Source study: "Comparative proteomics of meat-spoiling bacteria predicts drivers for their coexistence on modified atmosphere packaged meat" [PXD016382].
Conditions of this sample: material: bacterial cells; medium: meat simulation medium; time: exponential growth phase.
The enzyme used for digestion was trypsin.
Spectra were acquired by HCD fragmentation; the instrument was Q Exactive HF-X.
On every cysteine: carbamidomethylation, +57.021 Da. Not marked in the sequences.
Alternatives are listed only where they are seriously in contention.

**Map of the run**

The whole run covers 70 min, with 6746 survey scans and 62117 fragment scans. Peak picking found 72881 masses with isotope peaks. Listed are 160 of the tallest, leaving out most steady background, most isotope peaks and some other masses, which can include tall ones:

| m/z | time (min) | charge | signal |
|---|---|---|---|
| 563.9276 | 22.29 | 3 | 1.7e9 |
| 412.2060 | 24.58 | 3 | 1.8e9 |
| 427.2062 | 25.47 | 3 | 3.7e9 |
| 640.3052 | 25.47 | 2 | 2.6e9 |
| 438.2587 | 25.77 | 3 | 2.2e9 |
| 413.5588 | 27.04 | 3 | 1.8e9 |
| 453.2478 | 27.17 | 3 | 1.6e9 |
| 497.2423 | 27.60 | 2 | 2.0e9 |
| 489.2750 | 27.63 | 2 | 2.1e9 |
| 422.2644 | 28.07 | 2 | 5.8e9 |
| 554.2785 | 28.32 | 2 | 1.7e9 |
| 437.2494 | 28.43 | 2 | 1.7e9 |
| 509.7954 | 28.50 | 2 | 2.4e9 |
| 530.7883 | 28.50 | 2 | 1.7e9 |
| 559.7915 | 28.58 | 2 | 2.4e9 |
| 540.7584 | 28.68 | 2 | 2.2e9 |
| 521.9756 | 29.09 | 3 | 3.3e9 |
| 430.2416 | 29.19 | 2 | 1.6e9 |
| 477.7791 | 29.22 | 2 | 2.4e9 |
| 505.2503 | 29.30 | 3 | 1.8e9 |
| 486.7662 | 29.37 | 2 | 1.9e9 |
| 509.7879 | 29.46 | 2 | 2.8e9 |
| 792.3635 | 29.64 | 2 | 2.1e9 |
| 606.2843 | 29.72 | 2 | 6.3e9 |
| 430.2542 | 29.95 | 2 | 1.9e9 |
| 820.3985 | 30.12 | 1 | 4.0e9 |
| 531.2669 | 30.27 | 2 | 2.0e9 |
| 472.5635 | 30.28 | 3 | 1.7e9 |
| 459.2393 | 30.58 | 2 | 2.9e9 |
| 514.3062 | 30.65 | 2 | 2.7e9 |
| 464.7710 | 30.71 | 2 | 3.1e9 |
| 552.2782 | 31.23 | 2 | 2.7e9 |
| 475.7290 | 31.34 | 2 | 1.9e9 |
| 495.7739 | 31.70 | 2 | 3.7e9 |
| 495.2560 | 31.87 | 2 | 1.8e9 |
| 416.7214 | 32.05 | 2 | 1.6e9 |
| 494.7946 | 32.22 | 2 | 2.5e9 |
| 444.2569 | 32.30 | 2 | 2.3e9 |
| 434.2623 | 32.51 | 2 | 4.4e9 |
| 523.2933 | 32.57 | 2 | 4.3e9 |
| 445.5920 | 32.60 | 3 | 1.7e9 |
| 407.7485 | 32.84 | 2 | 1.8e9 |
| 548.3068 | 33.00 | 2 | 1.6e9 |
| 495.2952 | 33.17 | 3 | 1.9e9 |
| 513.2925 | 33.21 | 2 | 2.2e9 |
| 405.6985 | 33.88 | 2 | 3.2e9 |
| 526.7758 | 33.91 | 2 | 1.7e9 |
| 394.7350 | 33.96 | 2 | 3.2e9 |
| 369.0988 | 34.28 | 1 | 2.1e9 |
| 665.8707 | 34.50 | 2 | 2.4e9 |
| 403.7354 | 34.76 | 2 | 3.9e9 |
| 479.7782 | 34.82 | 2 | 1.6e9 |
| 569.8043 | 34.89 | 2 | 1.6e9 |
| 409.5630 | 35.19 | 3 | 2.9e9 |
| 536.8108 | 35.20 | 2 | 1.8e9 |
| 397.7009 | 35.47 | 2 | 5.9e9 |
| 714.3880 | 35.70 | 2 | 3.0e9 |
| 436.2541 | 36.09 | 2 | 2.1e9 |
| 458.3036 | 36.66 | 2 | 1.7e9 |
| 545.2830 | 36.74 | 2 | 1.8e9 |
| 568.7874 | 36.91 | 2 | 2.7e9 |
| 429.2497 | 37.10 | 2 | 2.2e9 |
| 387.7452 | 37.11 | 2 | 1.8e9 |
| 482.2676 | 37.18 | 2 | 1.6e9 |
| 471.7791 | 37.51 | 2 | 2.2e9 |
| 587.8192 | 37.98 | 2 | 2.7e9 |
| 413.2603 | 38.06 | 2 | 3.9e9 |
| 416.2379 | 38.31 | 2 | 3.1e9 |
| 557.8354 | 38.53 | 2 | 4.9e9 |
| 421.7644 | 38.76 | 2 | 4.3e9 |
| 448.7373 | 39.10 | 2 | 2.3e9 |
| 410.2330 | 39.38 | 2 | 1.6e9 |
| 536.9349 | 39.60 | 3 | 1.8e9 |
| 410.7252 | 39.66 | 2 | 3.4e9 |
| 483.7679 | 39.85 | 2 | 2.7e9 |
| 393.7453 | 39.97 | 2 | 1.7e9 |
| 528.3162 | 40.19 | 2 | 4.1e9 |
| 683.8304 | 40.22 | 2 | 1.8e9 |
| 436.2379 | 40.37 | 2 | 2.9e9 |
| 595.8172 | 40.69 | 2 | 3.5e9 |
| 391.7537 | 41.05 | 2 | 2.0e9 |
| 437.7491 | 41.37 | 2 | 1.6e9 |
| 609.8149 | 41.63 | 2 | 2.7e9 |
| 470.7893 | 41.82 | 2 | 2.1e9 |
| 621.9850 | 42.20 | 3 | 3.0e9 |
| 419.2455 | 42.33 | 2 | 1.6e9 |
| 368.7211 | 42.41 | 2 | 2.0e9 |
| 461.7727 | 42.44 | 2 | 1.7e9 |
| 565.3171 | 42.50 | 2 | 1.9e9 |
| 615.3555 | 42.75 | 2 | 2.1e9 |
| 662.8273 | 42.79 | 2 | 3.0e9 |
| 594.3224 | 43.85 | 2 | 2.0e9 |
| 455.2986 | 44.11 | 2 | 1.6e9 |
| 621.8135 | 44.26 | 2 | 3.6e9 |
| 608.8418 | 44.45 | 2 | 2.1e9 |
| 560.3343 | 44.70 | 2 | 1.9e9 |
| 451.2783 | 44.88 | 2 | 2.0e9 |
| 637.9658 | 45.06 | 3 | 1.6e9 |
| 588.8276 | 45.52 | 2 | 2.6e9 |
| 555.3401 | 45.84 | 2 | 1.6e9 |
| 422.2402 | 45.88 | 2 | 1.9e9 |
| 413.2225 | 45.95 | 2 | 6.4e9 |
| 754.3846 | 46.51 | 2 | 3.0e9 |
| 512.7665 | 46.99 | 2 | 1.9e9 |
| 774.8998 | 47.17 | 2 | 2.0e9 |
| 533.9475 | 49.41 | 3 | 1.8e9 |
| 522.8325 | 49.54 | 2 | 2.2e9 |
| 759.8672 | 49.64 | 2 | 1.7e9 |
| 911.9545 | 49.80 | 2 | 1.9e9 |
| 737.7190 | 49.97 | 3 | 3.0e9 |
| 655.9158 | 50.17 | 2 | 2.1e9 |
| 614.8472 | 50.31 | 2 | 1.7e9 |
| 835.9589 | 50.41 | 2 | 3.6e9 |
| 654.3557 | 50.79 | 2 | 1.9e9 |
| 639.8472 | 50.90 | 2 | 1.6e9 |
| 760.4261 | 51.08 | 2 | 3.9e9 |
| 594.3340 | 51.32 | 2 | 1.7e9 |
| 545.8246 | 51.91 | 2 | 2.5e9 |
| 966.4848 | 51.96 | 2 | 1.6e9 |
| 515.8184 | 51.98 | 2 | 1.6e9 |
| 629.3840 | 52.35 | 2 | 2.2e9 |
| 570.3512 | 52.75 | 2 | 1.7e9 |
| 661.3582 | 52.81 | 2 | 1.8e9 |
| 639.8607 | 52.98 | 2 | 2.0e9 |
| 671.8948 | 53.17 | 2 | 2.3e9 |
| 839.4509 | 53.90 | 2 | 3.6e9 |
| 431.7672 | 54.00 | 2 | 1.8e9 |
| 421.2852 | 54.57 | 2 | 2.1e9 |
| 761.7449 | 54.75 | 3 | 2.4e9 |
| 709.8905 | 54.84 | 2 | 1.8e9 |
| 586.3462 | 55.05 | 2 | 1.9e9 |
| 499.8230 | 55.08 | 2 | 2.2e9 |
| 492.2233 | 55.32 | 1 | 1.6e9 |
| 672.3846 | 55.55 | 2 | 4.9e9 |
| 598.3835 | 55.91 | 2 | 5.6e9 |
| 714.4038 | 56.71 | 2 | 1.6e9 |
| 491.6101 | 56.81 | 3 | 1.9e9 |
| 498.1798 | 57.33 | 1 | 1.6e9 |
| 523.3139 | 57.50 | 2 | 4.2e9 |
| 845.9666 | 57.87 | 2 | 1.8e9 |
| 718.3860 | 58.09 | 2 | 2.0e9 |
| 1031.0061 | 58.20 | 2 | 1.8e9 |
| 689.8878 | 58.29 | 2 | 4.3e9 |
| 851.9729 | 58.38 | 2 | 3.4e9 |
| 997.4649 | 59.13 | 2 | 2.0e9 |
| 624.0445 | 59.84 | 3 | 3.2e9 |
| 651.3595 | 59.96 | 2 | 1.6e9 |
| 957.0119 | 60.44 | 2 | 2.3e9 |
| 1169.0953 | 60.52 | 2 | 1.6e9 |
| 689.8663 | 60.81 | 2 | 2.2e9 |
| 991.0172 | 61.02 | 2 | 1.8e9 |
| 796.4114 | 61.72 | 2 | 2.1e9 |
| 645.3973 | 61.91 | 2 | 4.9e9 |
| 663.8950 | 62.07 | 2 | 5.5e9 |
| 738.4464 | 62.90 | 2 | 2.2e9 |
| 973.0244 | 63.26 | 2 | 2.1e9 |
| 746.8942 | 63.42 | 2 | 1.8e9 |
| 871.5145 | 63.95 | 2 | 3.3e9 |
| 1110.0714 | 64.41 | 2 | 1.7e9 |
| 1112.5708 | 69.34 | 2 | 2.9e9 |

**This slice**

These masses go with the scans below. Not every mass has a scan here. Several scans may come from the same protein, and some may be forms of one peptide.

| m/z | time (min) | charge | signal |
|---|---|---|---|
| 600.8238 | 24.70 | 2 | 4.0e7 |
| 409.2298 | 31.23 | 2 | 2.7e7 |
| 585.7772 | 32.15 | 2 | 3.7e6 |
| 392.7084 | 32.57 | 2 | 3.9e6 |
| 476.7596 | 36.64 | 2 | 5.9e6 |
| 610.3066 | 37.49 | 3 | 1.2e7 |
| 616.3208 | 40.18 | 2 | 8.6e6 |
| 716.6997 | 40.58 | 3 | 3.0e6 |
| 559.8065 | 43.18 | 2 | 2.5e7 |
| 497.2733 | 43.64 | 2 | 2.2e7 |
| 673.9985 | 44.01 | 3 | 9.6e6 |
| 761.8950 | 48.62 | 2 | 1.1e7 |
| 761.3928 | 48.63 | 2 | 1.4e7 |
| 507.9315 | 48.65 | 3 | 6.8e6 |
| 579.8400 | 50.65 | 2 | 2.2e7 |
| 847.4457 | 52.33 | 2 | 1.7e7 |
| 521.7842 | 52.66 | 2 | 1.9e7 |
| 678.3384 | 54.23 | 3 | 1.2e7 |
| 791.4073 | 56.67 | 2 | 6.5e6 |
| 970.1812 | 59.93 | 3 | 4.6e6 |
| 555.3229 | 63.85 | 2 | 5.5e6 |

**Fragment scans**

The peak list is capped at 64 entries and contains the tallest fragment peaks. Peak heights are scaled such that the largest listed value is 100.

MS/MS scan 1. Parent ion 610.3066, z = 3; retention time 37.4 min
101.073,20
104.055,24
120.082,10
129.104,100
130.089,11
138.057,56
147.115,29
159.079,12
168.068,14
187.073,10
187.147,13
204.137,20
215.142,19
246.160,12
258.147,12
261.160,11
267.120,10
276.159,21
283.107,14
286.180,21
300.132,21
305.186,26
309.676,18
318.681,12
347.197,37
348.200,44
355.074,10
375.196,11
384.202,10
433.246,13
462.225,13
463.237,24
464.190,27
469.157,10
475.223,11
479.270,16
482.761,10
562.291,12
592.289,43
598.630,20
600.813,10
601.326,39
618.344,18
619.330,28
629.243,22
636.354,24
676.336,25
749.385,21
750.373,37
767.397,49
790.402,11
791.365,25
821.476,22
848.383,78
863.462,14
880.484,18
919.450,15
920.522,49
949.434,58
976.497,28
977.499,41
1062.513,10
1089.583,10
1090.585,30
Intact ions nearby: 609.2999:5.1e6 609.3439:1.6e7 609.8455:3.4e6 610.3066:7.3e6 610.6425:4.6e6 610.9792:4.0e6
Potential peptides: {"QGIHTVMLTGDNEQTGK": "very high, 99%"}
Protein: Cadmium-translocating P-type ATPase (cadA, A0A7Z8G4N3)
Fragment ions: 101.073 -> a1 | 104.055 -> Imm-M | 129.104 -> y1-H2O | 130.089 -> y1-NH3 | 147.115 -> y1 | 204.137 -> y2 | 305.186 -> y3 | 309.676 -> b6-H2O^2+ | 318.681 -> b6^2+ | 375.196 -> b7-H2O^2+ | 384.202 -> b7^2+ | 433.246 -> y4 | 475.223 -> y9^2+ | 482.761 -> b9-NH3^2+ | 562.291 -> y5 | 618.344 -> b6-H2O | 619.330 -> b6-NH3 | 636.354 -> b6 | 676.336 -> y6 | 749.385 -> b7-H2O | 750.373 -> b7-NH3 | 767.397 -> b7 | 791.365 -> y7 | 848.383 -> y8 | 863.462 -> b8-NH3 | 880.484 -> b8 | 949.434 -> y9 | 1062.513 -> y10

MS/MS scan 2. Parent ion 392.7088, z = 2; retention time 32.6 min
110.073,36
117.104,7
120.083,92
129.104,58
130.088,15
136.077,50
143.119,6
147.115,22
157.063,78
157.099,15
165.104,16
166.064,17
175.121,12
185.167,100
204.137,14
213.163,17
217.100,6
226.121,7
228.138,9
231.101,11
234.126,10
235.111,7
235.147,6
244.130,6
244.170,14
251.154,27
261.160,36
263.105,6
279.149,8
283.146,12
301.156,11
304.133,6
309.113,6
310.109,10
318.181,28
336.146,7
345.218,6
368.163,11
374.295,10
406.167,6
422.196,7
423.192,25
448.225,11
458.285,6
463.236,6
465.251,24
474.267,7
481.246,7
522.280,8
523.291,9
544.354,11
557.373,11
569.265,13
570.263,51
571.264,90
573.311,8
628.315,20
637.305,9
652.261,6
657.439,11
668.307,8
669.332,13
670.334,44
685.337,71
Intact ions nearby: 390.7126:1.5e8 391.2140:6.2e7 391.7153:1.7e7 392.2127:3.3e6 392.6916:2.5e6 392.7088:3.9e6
Potential peptides: {"VGYFNGK": "very high, 99%"}
Protein: Thermonuclease (CKN69_08075, A0A2R8A003)
Fragment ions: 120.083 -> Imm-F | 129.104 -> a2 | 130.088 -> y1-NH3 | 136.077 -> Imm-Y | 147.115 -> y1 | 157.099 -> b2 | 204.137 -> y2 | 301.156 -> y3-NH3 | 318.181 -> y3 | 368.163 -> internal-GYF | 448.225 -> y4-NH3 | 465.251 -> y4 | 628.315 -> y5 | 668.307 -> y6-NH3 | 685.337 -> y6

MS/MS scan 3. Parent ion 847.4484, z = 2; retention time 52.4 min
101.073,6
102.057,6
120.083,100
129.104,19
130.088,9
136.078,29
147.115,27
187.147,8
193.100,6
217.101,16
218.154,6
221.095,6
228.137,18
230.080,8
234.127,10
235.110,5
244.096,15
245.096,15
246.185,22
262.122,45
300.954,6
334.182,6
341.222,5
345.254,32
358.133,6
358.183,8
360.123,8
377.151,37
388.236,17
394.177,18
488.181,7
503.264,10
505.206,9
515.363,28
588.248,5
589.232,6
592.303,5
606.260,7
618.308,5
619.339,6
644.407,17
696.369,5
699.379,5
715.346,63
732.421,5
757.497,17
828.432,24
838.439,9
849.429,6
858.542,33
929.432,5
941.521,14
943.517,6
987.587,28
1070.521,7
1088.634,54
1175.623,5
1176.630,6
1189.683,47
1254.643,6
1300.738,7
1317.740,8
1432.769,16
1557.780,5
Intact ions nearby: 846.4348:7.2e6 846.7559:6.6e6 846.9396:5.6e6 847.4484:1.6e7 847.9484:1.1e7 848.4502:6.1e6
Potential peptides: {"FNDQTTETLEGIVVK": "very high, 99%"}
Protein: Cadmium-translocating P-type ATPase (cadA, A0A7Z8G4N3)
Fragment ions: 101.073 -> Imm-Q | 102.057 -> Imm-E | 120.083 -> Imm-F | 129.104 -> y1-H2O | 130.088 -> y1-NH3 | 147.115 -> y1 | 230.080 -> internal-ND | 234.127 -> a2 | 244.096 -> internal-DQ | 245.096 -> b2-NH3 | 246.185 -> y2 | 262.122 -> b2 | 345.254 -> y3 | 360.123 -> b3-NH3 | 377.151 -> b3 | 488.181 -> b4-NH3 | 505.206 -> b4 | 515.363 -> y5 | 588.248 -> b5-H2O | 589.232 -> b5-NH3 | 606.260 -> b5 | 644.407 -> y6 | 757.497 -> y7 | 838.439 -> parent-H2O^2+ | 858.542 -> y8 | 987.587 -> y9 | 1088.634 -> y10 | 1189.683 -> y11 | 1317.740 -> y12 | 1432.769 -> y13
Apparently also in the isolation window: GALKEEANAEGYESFIIPDDVGGR, 3+, precursor 846.42. Ions: 388.236 -> y4 | 503.264 -> y5 | 699.379 -> b7 | 715.346 -> y7 | 828.432 -> y8 | 941.521 -> y9 | 1070.521 -> b11 | 1175.623 -> y11

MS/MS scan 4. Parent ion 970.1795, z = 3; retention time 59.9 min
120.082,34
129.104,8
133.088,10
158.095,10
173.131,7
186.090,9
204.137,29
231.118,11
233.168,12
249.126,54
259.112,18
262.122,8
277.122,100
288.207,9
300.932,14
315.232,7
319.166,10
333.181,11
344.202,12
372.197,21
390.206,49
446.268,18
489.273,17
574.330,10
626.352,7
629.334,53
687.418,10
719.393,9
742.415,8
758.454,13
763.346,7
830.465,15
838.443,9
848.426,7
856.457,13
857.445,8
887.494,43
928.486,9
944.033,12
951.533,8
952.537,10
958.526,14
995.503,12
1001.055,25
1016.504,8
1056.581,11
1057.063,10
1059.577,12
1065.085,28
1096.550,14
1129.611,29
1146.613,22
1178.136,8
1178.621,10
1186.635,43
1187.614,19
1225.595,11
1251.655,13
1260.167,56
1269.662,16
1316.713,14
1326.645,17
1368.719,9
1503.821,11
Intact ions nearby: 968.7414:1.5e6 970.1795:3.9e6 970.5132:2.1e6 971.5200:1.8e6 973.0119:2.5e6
Potential peptides: {"EFIFNEQNLNRPFLSTAEALQLEGK": "very high, 99%"}
Protein: Cadmium-translocating P-type ATPase (cadA, A0A7Z8G4N3)
Fragment ions: 120.082 -> Imm-F | 129.104 -> y1-H2O | 204.137 -> y2 | 249.126 -> a2 | 259.112 -> b2-H2O | 262.122 -> internal-FN | 277.122 -> b2 | 333.181 -> y3 | 372.197 -> b3-H2O | 390.206 -> b3 | 446.268 -> y4 | 574.330 -> y5 | 687.418 -> y6 | 758.454 -> y7 | 763.346 -> b6-NH3 | 830.465 -> y15^2+ | 887.494 -> y8 | 944.033 -> y17^2+ | 958.526 -> y9 | 1001.055 -> y18^2+ | 1056.581 -> y19-NH3^2+ | 1059.577 -> y10 | 1065.085 -> y19^2+ | 1129.611 -> y20^2+ | 1146.613 -> y11 | 1178.136 -> y21-NH3^2+ | 1186.635 -> y21^2+ | 1251.655 -> y22-NH3^2+ | 1260.167 -> y22^2+ | 1316.713 -> y23^2+ | 1503.821 -> y14

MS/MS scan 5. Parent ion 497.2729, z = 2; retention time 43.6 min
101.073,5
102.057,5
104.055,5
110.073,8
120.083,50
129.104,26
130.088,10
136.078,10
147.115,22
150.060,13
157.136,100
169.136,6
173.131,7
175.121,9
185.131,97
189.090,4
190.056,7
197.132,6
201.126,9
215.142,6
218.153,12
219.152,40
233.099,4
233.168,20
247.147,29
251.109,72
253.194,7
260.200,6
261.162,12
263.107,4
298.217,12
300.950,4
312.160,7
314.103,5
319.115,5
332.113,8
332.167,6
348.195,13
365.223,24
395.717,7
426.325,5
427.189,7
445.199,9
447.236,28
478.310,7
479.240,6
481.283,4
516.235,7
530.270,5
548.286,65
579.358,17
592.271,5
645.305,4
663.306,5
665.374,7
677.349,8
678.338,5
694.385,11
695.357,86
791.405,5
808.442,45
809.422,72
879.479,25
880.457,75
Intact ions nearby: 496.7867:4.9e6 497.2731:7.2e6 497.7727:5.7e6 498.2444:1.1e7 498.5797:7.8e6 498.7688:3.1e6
Potential peptides: {"IADDTLFAK": "very high, 99%"}
Protein: Cadmium-translocating P-type ATPase (cadA, A0A7Z8G4N3)
Fragment ions: 120.083 -> Imm-F | 129.104 -> y1-H2O | 130.088 -> y1-NH3 | 147.115 -> y1 | 157.136 -> a2 | 185.131 -> b2 | 201.126 -> y2-NH3 | 218.153 -> y2 | 314.103 -> internal-DDT-H2O | 332.113 -> internal-DDT | 348.195 -> y3-NH3 | 365.223 -> y3 | 445.199 -> internal-DDTL | 478.310 -> y4 | 516.235 -> b5 | 579.358 -> y5 | 694.385 -> y6 | 791.405 -> y7-H2O | 809.422 -> y7 | 880.457 -> y8
Apparently also in the isolation window: IAIFTGTNR, 2+, precursor 496.79. Ions: 175.121 -> y1 | 298.217 -> b3 | 447.236 -> y4 | 548.286 -> y5 | 695.357 -> y6 | 808.442 -> y7 | 879.479 -> y8

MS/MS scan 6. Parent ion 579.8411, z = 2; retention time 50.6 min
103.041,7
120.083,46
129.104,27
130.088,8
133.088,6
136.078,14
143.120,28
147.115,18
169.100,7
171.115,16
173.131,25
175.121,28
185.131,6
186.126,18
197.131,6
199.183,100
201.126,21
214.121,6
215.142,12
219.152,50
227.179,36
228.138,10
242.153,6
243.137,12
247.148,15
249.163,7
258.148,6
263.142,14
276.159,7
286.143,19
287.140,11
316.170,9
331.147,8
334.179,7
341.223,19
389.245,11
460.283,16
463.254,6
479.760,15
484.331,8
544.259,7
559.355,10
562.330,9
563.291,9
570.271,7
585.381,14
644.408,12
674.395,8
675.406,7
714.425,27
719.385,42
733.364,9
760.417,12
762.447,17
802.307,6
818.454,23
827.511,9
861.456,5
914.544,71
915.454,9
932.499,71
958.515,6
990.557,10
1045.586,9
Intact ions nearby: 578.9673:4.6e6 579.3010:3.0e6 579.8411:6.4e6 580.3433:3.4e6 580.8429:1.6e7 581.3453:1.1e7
Potential peptides: {"LLNVCVALEK": "very high, 99%"}
Protein: Cadmium-translocating P-type ATPase (cadA, A0A7Z8G4N3)
Fragment ions: 129.104 -> y1-H2O | 130.088 -> y1-NH3 | 147.115 -> y1 | 199.183 -> a2 | 227.179 -> b2 | 258.148 -> y2-H2O | 276.159 -> y2 | 331.147 -> internal-CVA | 341.223 -> b3 | 389.245 -> y3 | 460.283 -> y4 | 559.355 -> y5 | 719.385 -> y6 | 818.454 -> y7 | 932.499 -> y8 | 1045.586 -> y9
Apparently also in the isolation window: GIDISLVSATGK, 2+, precursor 580.84. Ions: 171.115 -> b2 | 286.143 -> b3 | 562.330 -> y6 | 762.447 -> y8 | 990.557 -> y10

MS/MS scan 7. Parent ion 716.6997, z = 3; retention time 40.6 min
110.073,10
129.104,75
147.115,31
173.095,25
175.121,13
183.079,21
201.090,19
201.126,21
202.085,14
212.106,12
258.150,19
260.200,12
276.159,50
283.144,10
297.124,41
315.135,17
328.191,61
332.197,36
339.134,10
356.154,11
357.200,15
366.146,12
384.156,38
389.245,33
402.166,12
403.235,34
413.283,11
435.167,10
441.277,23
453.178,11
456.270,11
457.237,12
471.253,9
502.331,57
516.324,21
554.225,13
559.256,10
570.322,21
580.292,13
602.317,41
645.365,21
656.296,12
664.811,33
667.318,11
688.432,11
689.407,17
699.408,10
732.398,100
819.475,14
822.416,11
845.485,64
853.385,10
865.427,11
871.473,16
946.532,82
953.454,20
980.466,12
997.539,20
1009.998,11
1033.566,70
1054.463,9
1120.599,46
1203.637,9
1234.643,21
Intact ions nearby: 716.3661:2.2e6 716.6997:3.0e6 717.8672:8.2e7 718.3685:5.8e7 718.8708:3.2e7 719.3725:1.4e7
Potential peptides: {"KLSIVYDPNHDAVDQYNR isolated at M+1": "high, 90%"}
Protein: Thermonuclease (CKN69_08075, A0A2R8A003)
Fragment ions: 110.073 -> Imm-H | 175.121 -> y1 | 559.256 -> y9^2+ | 580.292 -> y4 | 656.296 -> y11-NH3^2+ | 664.811 -> y11^2+ | 819.475 -> b7 | 853.385 -> y14^2+ | 865.427 -> y7 | 953.454 -> y16^2+ | 980.466 -> y8 | 1009.998 -> y17^2+

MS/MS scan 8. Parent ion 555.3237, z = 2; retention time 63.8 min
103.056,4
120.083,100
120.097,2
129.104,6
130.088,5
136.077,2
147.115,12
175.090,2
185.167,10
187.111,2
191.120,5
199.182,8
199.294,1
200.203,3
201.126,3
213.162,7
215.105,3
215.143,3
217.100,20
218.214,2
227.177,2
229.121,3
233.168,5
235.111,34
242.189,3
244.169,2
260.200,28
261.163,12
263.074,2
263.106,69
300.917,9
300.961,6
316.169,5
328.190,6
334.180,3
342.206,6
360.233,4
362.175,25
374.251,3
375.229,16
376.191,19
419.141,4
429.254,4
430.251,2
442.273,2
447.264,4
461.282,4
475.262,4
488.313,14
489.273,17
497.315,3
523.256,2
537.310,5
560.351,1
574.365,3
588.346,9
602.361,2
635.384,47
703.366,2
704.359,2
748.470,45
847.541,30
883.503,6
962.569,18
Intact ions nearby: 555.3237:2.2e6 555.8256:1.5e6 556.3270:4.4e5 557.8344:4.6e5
Potential peptides: {"FDVLFLDIK": "very high, 99%"}
Protein: DNA-binding response regulator (CKN69_08390, A0A7Z8CZT6)
Fragment ions: 120.083 -> Imm-F | 129.104 -> y1-H2O | 130.088 -> y1-NH3 | 147.115 -> y1 | 185.167 -> internal-VL-CO | 187.111 -> internal-DV-CO | 201.126 -> internal-LD-CO | 213.162 -> internal-VL | 215.105 -> internal-DV | 229.121 -> internal-LD | 233.168 -> internal-LF-CO | 235.111 -> a2 | 242.189 -> y2-H2O | 260.200 -> y2 | 261.163 -> internal-LF | 263.106 -> b2 | 328.190 -> internal-DVL | 334.180 -> a3 | 342.206 -> internal-LDI | 360.233 -> internal-VLF | 362.175 -> b3 | 374.251 -> internal-LFL | 375.229 -> y3 | 376.191 -> internal-FLD | 447.264 -> a4 | 475.262 -> b4 | 488.313 -> y4 | 635.384 -> y5 | 748.470 -> y6 | 847.541 -> y7 | 962.569 -> y8

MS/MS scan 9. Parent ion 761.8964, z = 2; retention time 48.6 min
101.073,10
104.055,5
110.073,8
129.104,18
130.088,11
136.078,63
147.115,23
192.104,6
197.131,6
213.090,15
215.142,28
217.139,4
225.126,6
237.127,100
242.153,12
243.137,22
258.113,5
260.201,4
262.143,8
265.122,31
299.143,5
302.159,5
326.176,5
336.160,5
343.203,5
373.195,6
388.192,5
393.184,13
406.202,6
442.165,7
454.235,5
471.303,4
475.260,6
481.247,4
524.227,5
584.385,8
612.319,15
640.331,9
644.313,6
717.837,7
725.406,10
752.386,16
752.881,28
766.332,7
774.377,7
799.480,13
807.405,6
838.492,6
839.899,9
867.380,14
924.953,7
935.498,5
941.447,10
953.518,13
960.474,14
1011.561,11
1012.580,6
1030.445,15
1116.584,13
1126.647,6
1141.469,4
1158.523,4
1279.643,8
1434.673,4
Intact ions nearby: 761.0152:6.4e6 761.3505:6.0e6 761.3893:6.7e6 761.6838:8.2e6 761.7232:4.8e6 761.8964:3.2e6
Potential peptides: {"ELYYDIIHQAEK isolated at M+1": "very high, 99%"}
Protein: Thermonuclease (CKN69_08075, A0A2R8A003)
Fragment ions: 101.073 -> Imm-Q | 110.073 -> Imm-H | 129.104 -> y1-H2O | 130.088 -> y1-NH3 | 136.078 -> Imm-Y | 147.115 -> y1 | 215.142 -> a2 | 225.126 -> b2-H2O | 243.137 -> b2 | 388.192 -> b3-H2O | 406.202 -> b3 | 442.165 -> internal-YYD | 475.260 -> y4 | 612.319 -> y5 | 640.331 -> y10^2+ | 725.406 -> y6 | 752.386 -> parent-H2O^2+ | 752.881 -> parent-NH3^2+ | 838.492 -> y7 | 935.498 -> y8-H2O | 953.518 -> y8 | 1116.584 -> y9 | 1279.643 -> y10

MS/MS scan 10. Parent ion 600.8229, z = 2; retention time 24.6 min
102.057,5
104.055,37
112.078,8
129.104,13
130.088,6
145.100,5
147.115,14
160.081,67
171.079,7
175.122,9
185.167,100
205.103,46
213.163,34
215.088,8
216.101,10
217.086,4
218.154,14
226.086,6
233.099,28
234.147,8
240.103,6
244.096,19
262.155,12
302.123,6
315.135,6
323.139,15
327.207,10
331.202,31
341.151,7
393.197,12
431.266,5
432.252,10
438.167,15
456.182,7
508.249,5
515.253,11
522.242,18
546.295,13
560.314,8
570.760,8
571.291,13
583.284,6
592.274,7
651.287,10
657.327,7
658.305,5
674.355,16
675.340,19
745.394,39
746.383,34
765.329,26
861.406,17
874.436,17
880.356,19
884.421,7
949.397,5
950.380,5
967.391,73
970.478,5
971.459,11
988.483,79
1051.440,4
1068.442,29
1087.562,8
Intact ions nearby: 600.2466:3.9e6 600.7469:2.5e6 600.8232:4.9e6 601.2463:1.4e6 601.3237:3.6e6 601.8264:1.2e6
Potential peptides: {"LVNEAQNTPSK": "very high, 99%"}
Protein: Cadmium-translocating P-type ATPase (cadA, A0A7Z8G4N3)
Fragment ions: 102.057 -> Imm-E | 129.104 -> y1-H2O | 130.088 -> y1-NH3 | 147.115 -> y1 | 185.167 -> a2 | 213.163 -> b2 | 234.147 -> y2 | 315.135 -> internal-NEA | 327.207 -> b3 | 331.202 -> y3 | 432.252 -> y4 | 546.295 -> y5 | 657.327 -> y6-NH3 | 674.355 -> y6 | 745.394 -> y7 | 874.436 -> y8 | 970.478 -> y9-H2O | 971.459 -> y9-NH3 | 988.483 -> y9 | 1087.562 -> y10
Apparently also in the isolation window: MTSDNEEMSR, 2+, precursor 600.25. Ions: 175.122 -> y1 | 233.099 -> b2 | 262.155 -> y2 | 393.197 -> y3 | 522.242 -> y4 | 651.287 -> y5 | 765.329 -> y6 | 880.356 -> y7 | 967.391 -> y8 | 1068.442 -> y9

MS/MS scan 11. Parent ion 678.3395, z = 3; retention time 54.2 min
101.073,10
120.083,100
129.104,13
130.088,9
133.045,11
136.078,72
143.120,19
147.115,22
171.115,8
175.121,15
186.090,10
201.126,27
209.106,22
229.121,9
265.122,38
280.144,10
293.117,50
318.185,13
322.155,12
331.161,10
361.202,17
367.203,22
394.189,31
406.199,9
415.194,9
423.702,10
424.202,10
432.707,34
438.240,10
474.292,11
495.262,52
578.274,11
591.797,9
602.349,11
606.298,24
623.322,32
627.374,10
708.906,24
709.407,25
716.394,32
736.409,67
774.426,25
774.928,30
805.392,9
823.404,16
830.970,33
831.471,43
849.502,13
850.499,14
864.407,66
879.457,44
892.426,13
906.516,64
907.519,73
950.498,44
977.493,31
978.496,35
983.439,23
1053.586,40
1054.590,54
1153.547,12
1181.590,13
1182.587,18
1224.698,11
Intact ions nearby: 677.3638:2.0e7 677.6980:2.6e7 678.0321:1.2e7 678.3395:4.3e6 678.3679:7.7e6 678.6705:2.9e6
Potential peptides: {"DITGHGLECVAYNQLWR isolated at M+1": "very high, 99%"}
Protein: Cadmium-translocating P-type ATPase (cadA, A0A7Z8G4N3)
Fragment ions: 101.073 -> Imm-Q | 133.045 -> Imm-C(cam) | 136.078 -> Imm-Y | 175.121 -> y1 | 201.126 -> a2 | 229.121 -> b2 | 361.202 -> y2 | 474.292 -> y3 | 602.349 -> y4 | 716.394 -> y5 | 805.392 -> b8-H2O | 823.404 -> b8 | 879.457 -> y6 | 950.498 -> y7 | 983.439 -> b9 | 1153.547 -> b11

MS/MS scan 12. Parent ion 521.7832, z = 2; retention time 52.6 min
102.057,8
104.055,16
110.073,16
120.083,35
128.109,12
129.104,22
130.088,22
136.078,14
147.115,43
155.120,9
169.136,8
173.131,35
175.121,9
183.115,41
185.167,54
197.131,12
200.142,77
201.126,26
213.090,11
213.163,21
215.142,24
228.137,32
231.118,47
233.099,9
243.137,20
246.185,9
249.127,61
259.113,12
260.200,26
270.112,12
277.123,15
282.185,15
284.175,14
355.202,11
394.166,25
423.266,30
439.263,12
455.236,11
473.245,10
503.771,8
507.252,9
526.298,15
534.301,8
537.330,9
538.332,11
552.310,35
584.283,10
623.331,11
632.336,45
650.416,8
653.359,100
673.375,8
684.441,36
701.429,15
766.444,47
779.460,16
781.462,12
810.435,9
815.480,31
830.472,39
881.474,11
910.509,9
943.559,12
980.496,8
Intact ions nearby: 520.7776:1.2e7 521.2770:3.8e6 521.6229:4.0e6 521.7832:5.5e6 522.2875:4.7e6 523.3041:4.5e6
Potential peptides: {"EFLTEYLK": "very high, 99%"}
Protein: Thermonuclease (CKN69_08075, A0A2R8A003)
Fragment ions: 102.057 -> a1 | 120.083 -> Imm-F | 129.104 -> y1-H2O | 130.088 -> y1-NH3 | 136.078 -> Imm-Y | 147.115 -> y1 | 249.127 -> a2 | 259.113 -> b2-H2O | 260.200 -> y2 | 277.123 -> b2 | 394.166 -> internal-TEY | 423.266 -> y3 | 473.245 -> b4-H2O | 507.252 -> internal-LTEY | 534.301 -> y4-H2O | 552.310 -> y4 | 653.359 -> y5 | 766.444 -> y6

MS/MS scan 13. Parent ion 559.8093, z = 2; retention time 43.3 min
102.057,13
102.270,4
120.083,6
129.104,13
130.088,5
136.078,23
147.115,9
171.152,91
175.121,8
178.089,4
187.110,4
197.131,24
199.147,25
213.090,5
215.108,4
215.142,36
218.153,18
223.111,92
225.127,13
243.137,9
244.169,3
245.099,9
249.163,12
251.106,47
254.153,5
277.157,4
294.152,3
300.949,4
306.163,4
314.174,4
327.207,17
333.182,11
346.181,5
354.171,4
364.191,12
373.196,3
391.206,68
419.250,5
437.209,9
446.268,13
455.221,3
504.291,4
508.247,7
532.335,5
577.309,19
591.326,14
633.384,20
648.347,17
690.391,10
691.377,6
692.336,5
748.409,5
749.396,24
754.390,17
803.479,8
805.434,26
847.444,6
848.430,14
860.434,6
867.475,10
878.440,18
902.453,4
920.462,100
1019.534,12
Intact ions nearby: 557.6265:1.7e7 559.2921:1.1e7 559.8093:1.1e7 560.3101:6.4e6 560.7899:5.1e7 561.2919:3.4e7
Potential peptides: {"VVDGDTIIMR": "high, 90%"}
Protein: Thermonuclease (CKN69_08075, A0A2R8A003)
Fragment ions: 171.152 -> a2 | 175.121 -> y1 | 199.147 -> b2 | 306.163 -> y2 | 314.174 -> b3 | 419.250 -> y3 | 532.335 -> y4 | 633.384 -> y5 | 748.409 -> y6 | 805.434 -> y7 | 902.453 -> y8-H2O | 920.462 -> y8 | 1019.534 -> y9
Apparently also in the isolation window: ELETAMLDAK, 2+, precursor 560.79. Ions: 147.115 -> y1 | 218.153 -> y2 | 243.137 -> b2 | 333.182 -> y3 | 446.268 -> y4 | 577.309 -> y5 | 648.347 -> y6 | 749.396 -> y7 | 878.440 -> y8

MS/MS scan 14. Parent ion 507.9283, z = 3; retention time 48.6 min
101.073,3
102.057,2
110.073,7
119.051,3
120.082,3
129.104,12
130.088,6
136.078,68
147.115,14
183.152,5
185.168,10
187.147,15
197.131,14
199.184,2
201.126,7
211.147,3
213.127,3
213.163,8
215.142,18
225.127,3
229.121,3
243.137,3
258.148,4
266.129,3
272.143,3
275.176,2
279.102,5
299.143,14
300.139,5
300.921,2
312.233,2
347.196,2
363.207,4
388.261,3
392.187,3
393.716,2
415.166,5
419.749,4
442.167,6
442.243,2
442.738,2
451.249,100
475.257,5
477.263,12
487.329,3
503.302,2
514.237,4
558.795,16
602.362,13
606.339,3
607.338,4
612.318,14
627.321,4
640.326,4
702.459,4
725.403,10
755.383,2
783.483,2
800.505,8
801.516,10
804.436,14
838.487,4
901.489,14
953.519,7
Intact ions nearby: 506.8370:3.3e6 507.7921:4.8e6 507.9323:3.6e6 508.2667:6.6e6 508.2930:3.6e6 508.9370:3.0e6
Potential peptides: {"ELYYDIIHQAEK": "high, 90%"}
Protein: Thermonuclease (CKN69_08075, A0A2R8A003)
Fragment ions: 101.073 -> Imm-Q | 102.057 -> a1 | 110.073 -> Imm-H | 129.104 -> y1-H2O | 130.088 -> y1-NH3 | 136.078 -> Imm-Y | 147.115 -> y1 | 215.142 -> a2 | 225.127 -> b2-H2O | 243.137 -> b2 | 258.148 -> y2-H2O | 347.196 -> y3 | 363.207 -> y6^2+ | 392.187 -> internal-YDI | 419.749 -> y7^2+ | 442.167 -> internal-YYD | 475.257 -> y4 | 477.263 -> y8^2+ | 558.795 -> y9^2+ | 612.318 -> y5 | 640.326 -> y10^2+ | 725.403 -> y6 | 838.487 -> y7 | 953.519 -> y8

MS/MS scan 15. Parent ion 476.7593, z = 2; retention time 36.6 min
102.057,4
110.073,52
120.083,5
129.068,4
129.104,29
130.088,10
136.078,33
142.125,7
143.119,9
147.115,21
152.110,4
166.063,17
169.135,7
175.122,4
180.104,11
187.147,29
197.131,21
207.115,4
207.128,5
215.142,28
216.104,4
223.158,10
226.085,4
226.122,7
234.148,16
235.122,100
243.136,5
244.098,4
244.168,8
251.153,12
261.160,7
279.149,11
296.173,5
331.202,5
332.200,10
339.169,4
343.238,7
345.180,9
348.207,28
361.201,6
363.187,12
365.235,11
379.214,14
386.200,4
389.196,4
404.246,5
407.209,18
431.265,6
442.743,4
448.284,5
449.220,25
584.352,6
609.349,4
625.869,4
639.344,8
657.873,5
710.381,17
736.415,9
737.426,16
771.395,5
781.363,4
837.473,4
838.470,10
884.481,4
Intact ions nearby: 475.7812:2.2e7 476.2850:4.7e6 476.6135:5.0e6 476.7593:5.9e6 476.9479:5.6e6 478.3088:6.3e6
Potential peptides: {"EIAYIESK": "high, 85%"}
Protein: DNA-binding response regulator (CKN69_08390, A0A7Z8CZT6)
Fragment ions: 102.057 -> a1 | 129.104 -> y1-H2O | 130.088 -> y1-NH3 | 136.078 -> Imm-Y | 147.115 -> y1 | 215.142 -> a2 | 234.148 -> y2 | 243.136 -> b2 | 345.180 -> y3-H2O | 639.344 -> y5 | 710.381 -> y6

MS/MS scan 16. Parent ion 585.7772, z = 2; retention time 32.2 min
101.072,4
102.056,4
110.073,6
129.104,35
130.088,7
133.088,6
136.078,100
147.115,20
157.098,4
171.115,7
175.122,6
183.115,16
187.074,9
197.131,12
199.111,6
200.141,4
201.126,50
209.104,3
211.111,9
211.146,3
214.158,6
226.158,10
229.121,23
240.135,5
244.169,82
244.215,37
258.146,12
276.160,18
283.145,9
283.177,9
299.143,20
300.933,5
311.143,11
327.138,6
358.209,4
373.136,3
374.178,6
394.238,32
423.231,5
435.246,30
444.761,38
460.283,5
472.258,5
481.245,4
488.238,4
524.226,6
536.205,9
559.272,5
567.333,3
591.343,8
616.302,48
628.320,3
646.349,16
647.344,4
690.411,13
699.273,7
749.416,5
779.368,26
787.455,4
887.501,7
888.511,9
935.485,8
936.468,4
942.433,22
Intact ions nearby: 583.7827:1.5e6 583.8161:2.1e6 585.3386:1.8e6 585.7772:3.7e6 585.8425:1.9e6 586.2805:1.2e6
Potential peptides: {"EVYYGAEDPK": "very high, 99%"}
Protein: tRNA-specific adenosine deaminase (tadA, A0A5E9H613)
Fragment ions: 102.056 -> a1 | 129.104 -> y1-H2O | 130.088 -> y1-NH3 | 136.078 -> Imm-Y | 147.115 -> y1 | 201.126 -> a2 | 211.111 -> b2-H2O | 226.158 -> y2-H2O | 229.121 -> b2 | 244.169 -> y2 | 299.143 -> internal-YY-CO | 327.138 -> internal-YY | 374.178 -> b3-H2O | 488.238 -> y4 | 616.302 -> y6 | 779.368 -> y7 | 942.433 -> y8

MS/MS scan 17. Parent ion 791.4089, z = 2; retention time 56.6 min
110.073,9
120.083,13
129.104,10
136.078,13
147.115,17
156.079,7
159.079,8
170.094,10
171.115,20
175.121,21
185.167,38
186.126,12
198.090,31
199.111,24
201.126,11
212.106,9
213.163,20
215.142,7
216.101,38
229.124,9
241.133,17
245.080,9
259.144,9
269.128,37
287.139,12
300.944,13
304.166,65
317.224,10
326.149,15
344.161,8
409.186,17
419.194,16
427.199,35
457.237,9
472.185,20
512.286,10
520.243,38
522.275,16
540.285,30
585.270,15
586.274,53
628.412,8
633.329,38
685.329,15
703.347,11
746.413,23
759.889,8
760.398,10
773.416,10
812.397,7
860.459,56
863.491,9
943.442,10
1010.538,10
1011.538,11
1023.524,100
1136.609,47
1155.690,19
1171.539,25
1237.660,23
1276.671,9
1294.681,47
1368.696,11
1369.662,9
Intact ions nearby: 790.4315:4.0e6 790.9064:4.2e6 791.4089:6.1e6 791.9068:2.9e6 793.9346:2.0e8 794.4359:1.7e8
Potential peptides: {"GGTAGTLYNLLTDER isolated at M+1": "very high, 99%"}
Protein: tRNA-specific adenosine deaminase (tadA, A0A5E9H613)
Fragment ions: 136.078 -> Imm-Y | 159.079 -> internal-GT | 175.121 -> y1 | 198.090 -> b3-H2O | 215.142 -> internal-TL | 216.101 -> b3 | 245.080 -> internal-DE | 259.144 -> a4 | 269.128 -> b4-H2O | 287.139 -> b4 | 304.166 -> y2 | 326.149 -> b5-H2O | 344.161 -> b5 | 419.194 -> y3 | 427.199 -> b6-H2O | 520.243 -> y4 | 540.285 -> b7-H2O | 633.329 -> y5 | 703.347 -> b8-H2O | 746.413 -> y6 | 860.459 -> y7 | 1023.524 -> y8 | 1136.609 -> y9 | 1237.660 -> y10 | 1276.671 -> y11-H2O | 1294.681 -> y11

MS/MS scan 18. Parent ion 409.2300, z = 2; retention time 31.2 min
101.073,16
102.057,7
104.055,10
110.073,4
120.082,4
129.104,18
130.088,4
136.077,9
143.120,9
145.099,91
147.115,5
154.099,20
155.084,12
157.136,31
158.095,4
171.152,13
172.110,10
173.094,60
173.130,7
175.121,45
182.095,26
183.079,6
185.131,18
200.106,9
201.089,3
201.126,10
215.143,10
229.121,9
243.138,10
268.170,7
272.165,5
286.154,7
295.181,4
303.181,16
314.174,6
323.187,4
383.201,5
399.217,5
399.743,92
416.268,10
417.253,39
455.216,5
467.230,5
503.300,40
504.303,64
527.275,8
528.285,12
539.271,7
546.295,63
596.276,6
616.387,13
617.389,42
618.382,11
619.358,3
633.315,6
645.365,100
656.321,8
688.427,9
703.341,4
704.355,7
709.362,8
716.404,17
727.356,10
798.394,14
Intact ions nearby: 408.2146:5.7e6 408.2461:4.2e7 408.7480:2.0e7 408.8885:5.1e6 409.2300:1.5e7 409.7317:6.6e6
Potential peptides: {"TAVELER": "very high, 98%"}
Protein: Thermonuclease (CKN69_08075, A0A2R8A003)
Fragment ions: 102.057 -> Imm-E | 145.099 -> a2 | 155.084 -> b2-H2O | 158.095 -> y1-NH3 | 173.094 -> b2 | 175.121 -> y1 | 201.126 -> internal-VE-CO | 215.143 -> internal-EL-CO | 229.121 -> internal-VE | 243.138 -> internal-EL | 272.165 -> b3 | 286.154 -> y2-H2O | 323.187 -> y5^2+ | 383.201 -> b4-H2O | 417.253 -> y3 | 528.285 -> y4-H2O | 546.295 -> y4 | 645.365 -> y5 | 716.404 -> y6

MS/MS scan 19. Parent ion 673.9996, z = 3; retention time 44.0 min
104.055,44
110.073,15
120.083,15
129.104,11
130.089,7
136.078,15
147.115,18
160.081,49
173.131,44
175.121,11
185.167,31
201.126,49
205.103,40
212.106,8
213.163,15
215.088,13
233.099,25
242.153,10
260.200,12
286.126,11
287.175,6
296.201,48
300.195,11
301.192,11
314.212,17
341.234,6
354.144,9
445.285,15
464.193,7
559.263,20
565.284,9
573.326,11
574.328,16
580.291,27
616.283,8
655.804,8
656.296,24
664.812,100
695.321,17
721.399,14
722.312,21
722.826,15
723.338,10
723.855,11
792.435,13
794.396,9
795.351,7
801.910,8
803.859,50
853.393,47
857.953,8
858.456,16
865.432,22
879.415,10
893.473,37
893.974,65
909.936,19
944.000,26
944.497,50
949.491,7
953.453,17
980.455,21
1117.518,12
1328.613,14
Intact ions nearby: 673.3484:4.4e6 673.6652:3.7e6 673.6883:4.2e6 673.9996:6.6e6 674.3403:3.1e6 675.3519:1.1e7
Potential peptides: {"LSIVYDPNHDAVDQYNR isolated at M+1": "very high, 99%"}
Protein: Thermonuclease (CKN69_08075, A0A2R8A003)
Fragment ions: 110.073 -> Imm-H | 136.078 -> Imm-Y | 173.131 -> a2 | 175.121 -> y1 | 185.167 -> internal-IV-CO | 201.126 -> b2 | 212.106 -> internal-PN | 213.163 -> internal-IV | 296.201 -> b3-H2O | 300.195 -> internal-SIV | 314.212 -> b3 | 464.193 -> internal-DPNH | 559.263 -> y9^2+ | 580.291 -> y4 | 616.283 -> y10^2+ | 655.804 -> y11-H2O^2+ | 656.296 -> y11-NH3^2+ | 664.812 -> y11^2+ | 695.321 -> y5 | 794.396 -> y6 | 795.351 -> y13-NH3^2+ | 803.859 -> y13^2+ | 853.393 -> y14^2+ | 865.432 -> y7 | 909.936 -> y15^2+ | 953.453 -> y16^2+ | 980.455 -> y8 | 1117.518 -> y9 | 1328.613 -> y11

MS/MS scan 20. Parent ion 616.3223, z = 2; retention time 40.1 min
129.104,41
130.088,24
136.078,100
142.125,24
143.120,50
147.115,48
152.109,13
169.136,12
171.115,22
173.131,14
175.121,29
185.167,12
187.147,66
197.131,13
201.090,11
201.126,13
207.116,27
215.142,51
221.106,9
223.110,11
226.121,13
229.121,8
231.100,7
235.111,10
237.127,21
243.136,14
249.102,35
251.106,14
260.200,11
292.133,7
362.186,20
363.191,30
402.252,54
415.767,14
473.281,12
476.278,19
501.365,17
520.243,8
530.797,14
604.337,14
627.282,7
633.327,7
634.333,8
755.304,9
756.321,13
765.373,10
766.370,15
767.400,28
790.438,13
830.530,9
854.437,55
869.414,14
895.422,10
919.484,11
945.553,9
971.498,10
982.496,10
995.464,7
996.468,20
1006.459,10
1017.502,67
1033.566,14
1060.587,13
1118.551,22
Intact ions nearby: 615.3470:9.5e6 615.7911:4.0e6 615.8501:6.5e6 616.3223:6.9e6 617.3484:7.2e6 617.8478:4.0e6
Potential peptides: {"LTYSYQLSEK": "very high, 99%"}
Protein: Cadmium-translocating P-type ATPase (cadA, A0A7Z8G4N3)
Fragment ions: 129.104 -> y1-H2O | 130.088 -> y1-NH3 | 136.078 -> Imm-Y | 147.115 -> y1 | 173.131 -> internal-LS-CO | 187.147 -> a2 | 197.131 -> b2-H2O | 201.126 -> internal-LS | 215.142 -> b2 | 223.110 -> internal-YS-CO | 251.106 -> internal-YS | 292.133 -> internal-YQ | 363.191 -> y3 | 476.278 -> y4 | 604.337 -> y5 | 767.400 -> y6 | 854.437 -> y7 | 1017.502 -> y8 | 1118.551 -> y9

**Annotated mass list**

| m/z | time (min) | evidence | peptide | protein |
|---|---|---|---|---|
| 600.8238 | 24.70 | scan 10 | LVNEAQNTPSK | cadA |
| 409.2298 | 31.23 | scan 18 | TAVELER | Thermonuclease (A0A2R8A003) |
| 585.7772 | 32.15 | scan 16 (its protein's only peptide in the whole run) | EVYYGAEDPK | tadA (rests on one peptide) |
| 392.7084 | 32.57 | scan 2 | VGYFNGK | Thermonuclease (A0A2R8A003) |
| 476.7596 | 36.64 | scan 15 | EIAYIESK | DNA-binding response regulator (A0A7Z8CZT6) |
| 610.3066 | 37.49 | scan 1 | QGIHTVMLTGDNEQTGK | cadA |
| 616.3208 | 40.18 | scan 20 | LTYSYQLSEK | cadA |
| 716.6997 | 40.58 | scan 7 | KLSIVYDPNHDAVDQYNR isolated at M+1 | Thermonuclease (A0A2R8A003) |
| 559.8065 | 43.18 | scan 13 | VVDGDTIIMR | Thermonuclease (A0A2R8A003) |
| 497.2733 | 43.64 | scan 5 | IADDTLFAK | cadA |
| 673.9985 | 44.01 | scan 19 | LSIVYDPNHDAVDQYNR isolated at M+1 | Thermonuclease (A0A2R8A003) |
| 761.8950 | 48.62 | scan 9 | ELYYDIIHQAEK isolated at M+1 | Thermonuclease (A0A2R8A003) |
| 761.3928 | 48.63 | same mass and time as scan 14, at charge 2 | ELYYDIIHQAEK | Thermonuclease (A0A2R8A003) |
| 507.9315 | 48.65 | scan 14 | ELYYDIIHQAEK | Thermonuclease (A0A2R8A003) |
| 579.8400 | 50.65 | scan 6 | LLNVCVALEK | cadA |
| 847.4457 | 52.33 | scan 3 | FNDQTTETLEGIVVK | cadA |
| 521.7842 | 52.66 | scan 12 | EFLTEYLK | Thermonuclease (A0A2R8A003) |
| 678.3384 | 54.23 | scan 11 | DITGHGLECVAYNQLWR isolated at M+1 | cadA |
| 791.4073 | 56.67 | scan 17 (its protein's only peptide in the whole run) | GGTAGTLYNLLTDER isolated at M+1 | tadA (rests on one peptide) |
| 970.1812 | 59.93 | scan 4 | EFIFNEQNLNRPFLSTAEALQLEGK | cadA |
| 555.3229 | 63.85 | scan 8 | FDVLFLDIK | DNA-binding response regulator (A0A7Z8CZT6) |

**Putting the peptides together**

- Scans 1, 3, 4, 5, 6, 10, 11 and 20: 8 peptides of Cadmium-translocating P-type ATPase (cadA, A0A7Z8G4N3). These scans cover residues 204-212, 216-226, 346-355, 369-400, 405-429, 464-480 and 559-568 of its 625 residues.
- Scans 2, 7, 9, 12, 13, 14, 18 and 19: 7 peptides of Thermonuclease (CKN69_08075, A0A2R8A003). These scans cover residues 40-56, 91-98, 101-118 and 142-160 of its 192 residues.
- Scans 8 and 15: 2 peptides of DNA-binding response regulator (CKN69_08390, A0A7Z8CZT6). These scans cover residues 53-61 and 145-152 of its 242 residues.
- Scans 16 and 17: 2 peptides of tRNA-specific adenosine deaminase (tadA, A0A5E9H613). These scans cover residues 100-124 of its 171 residues.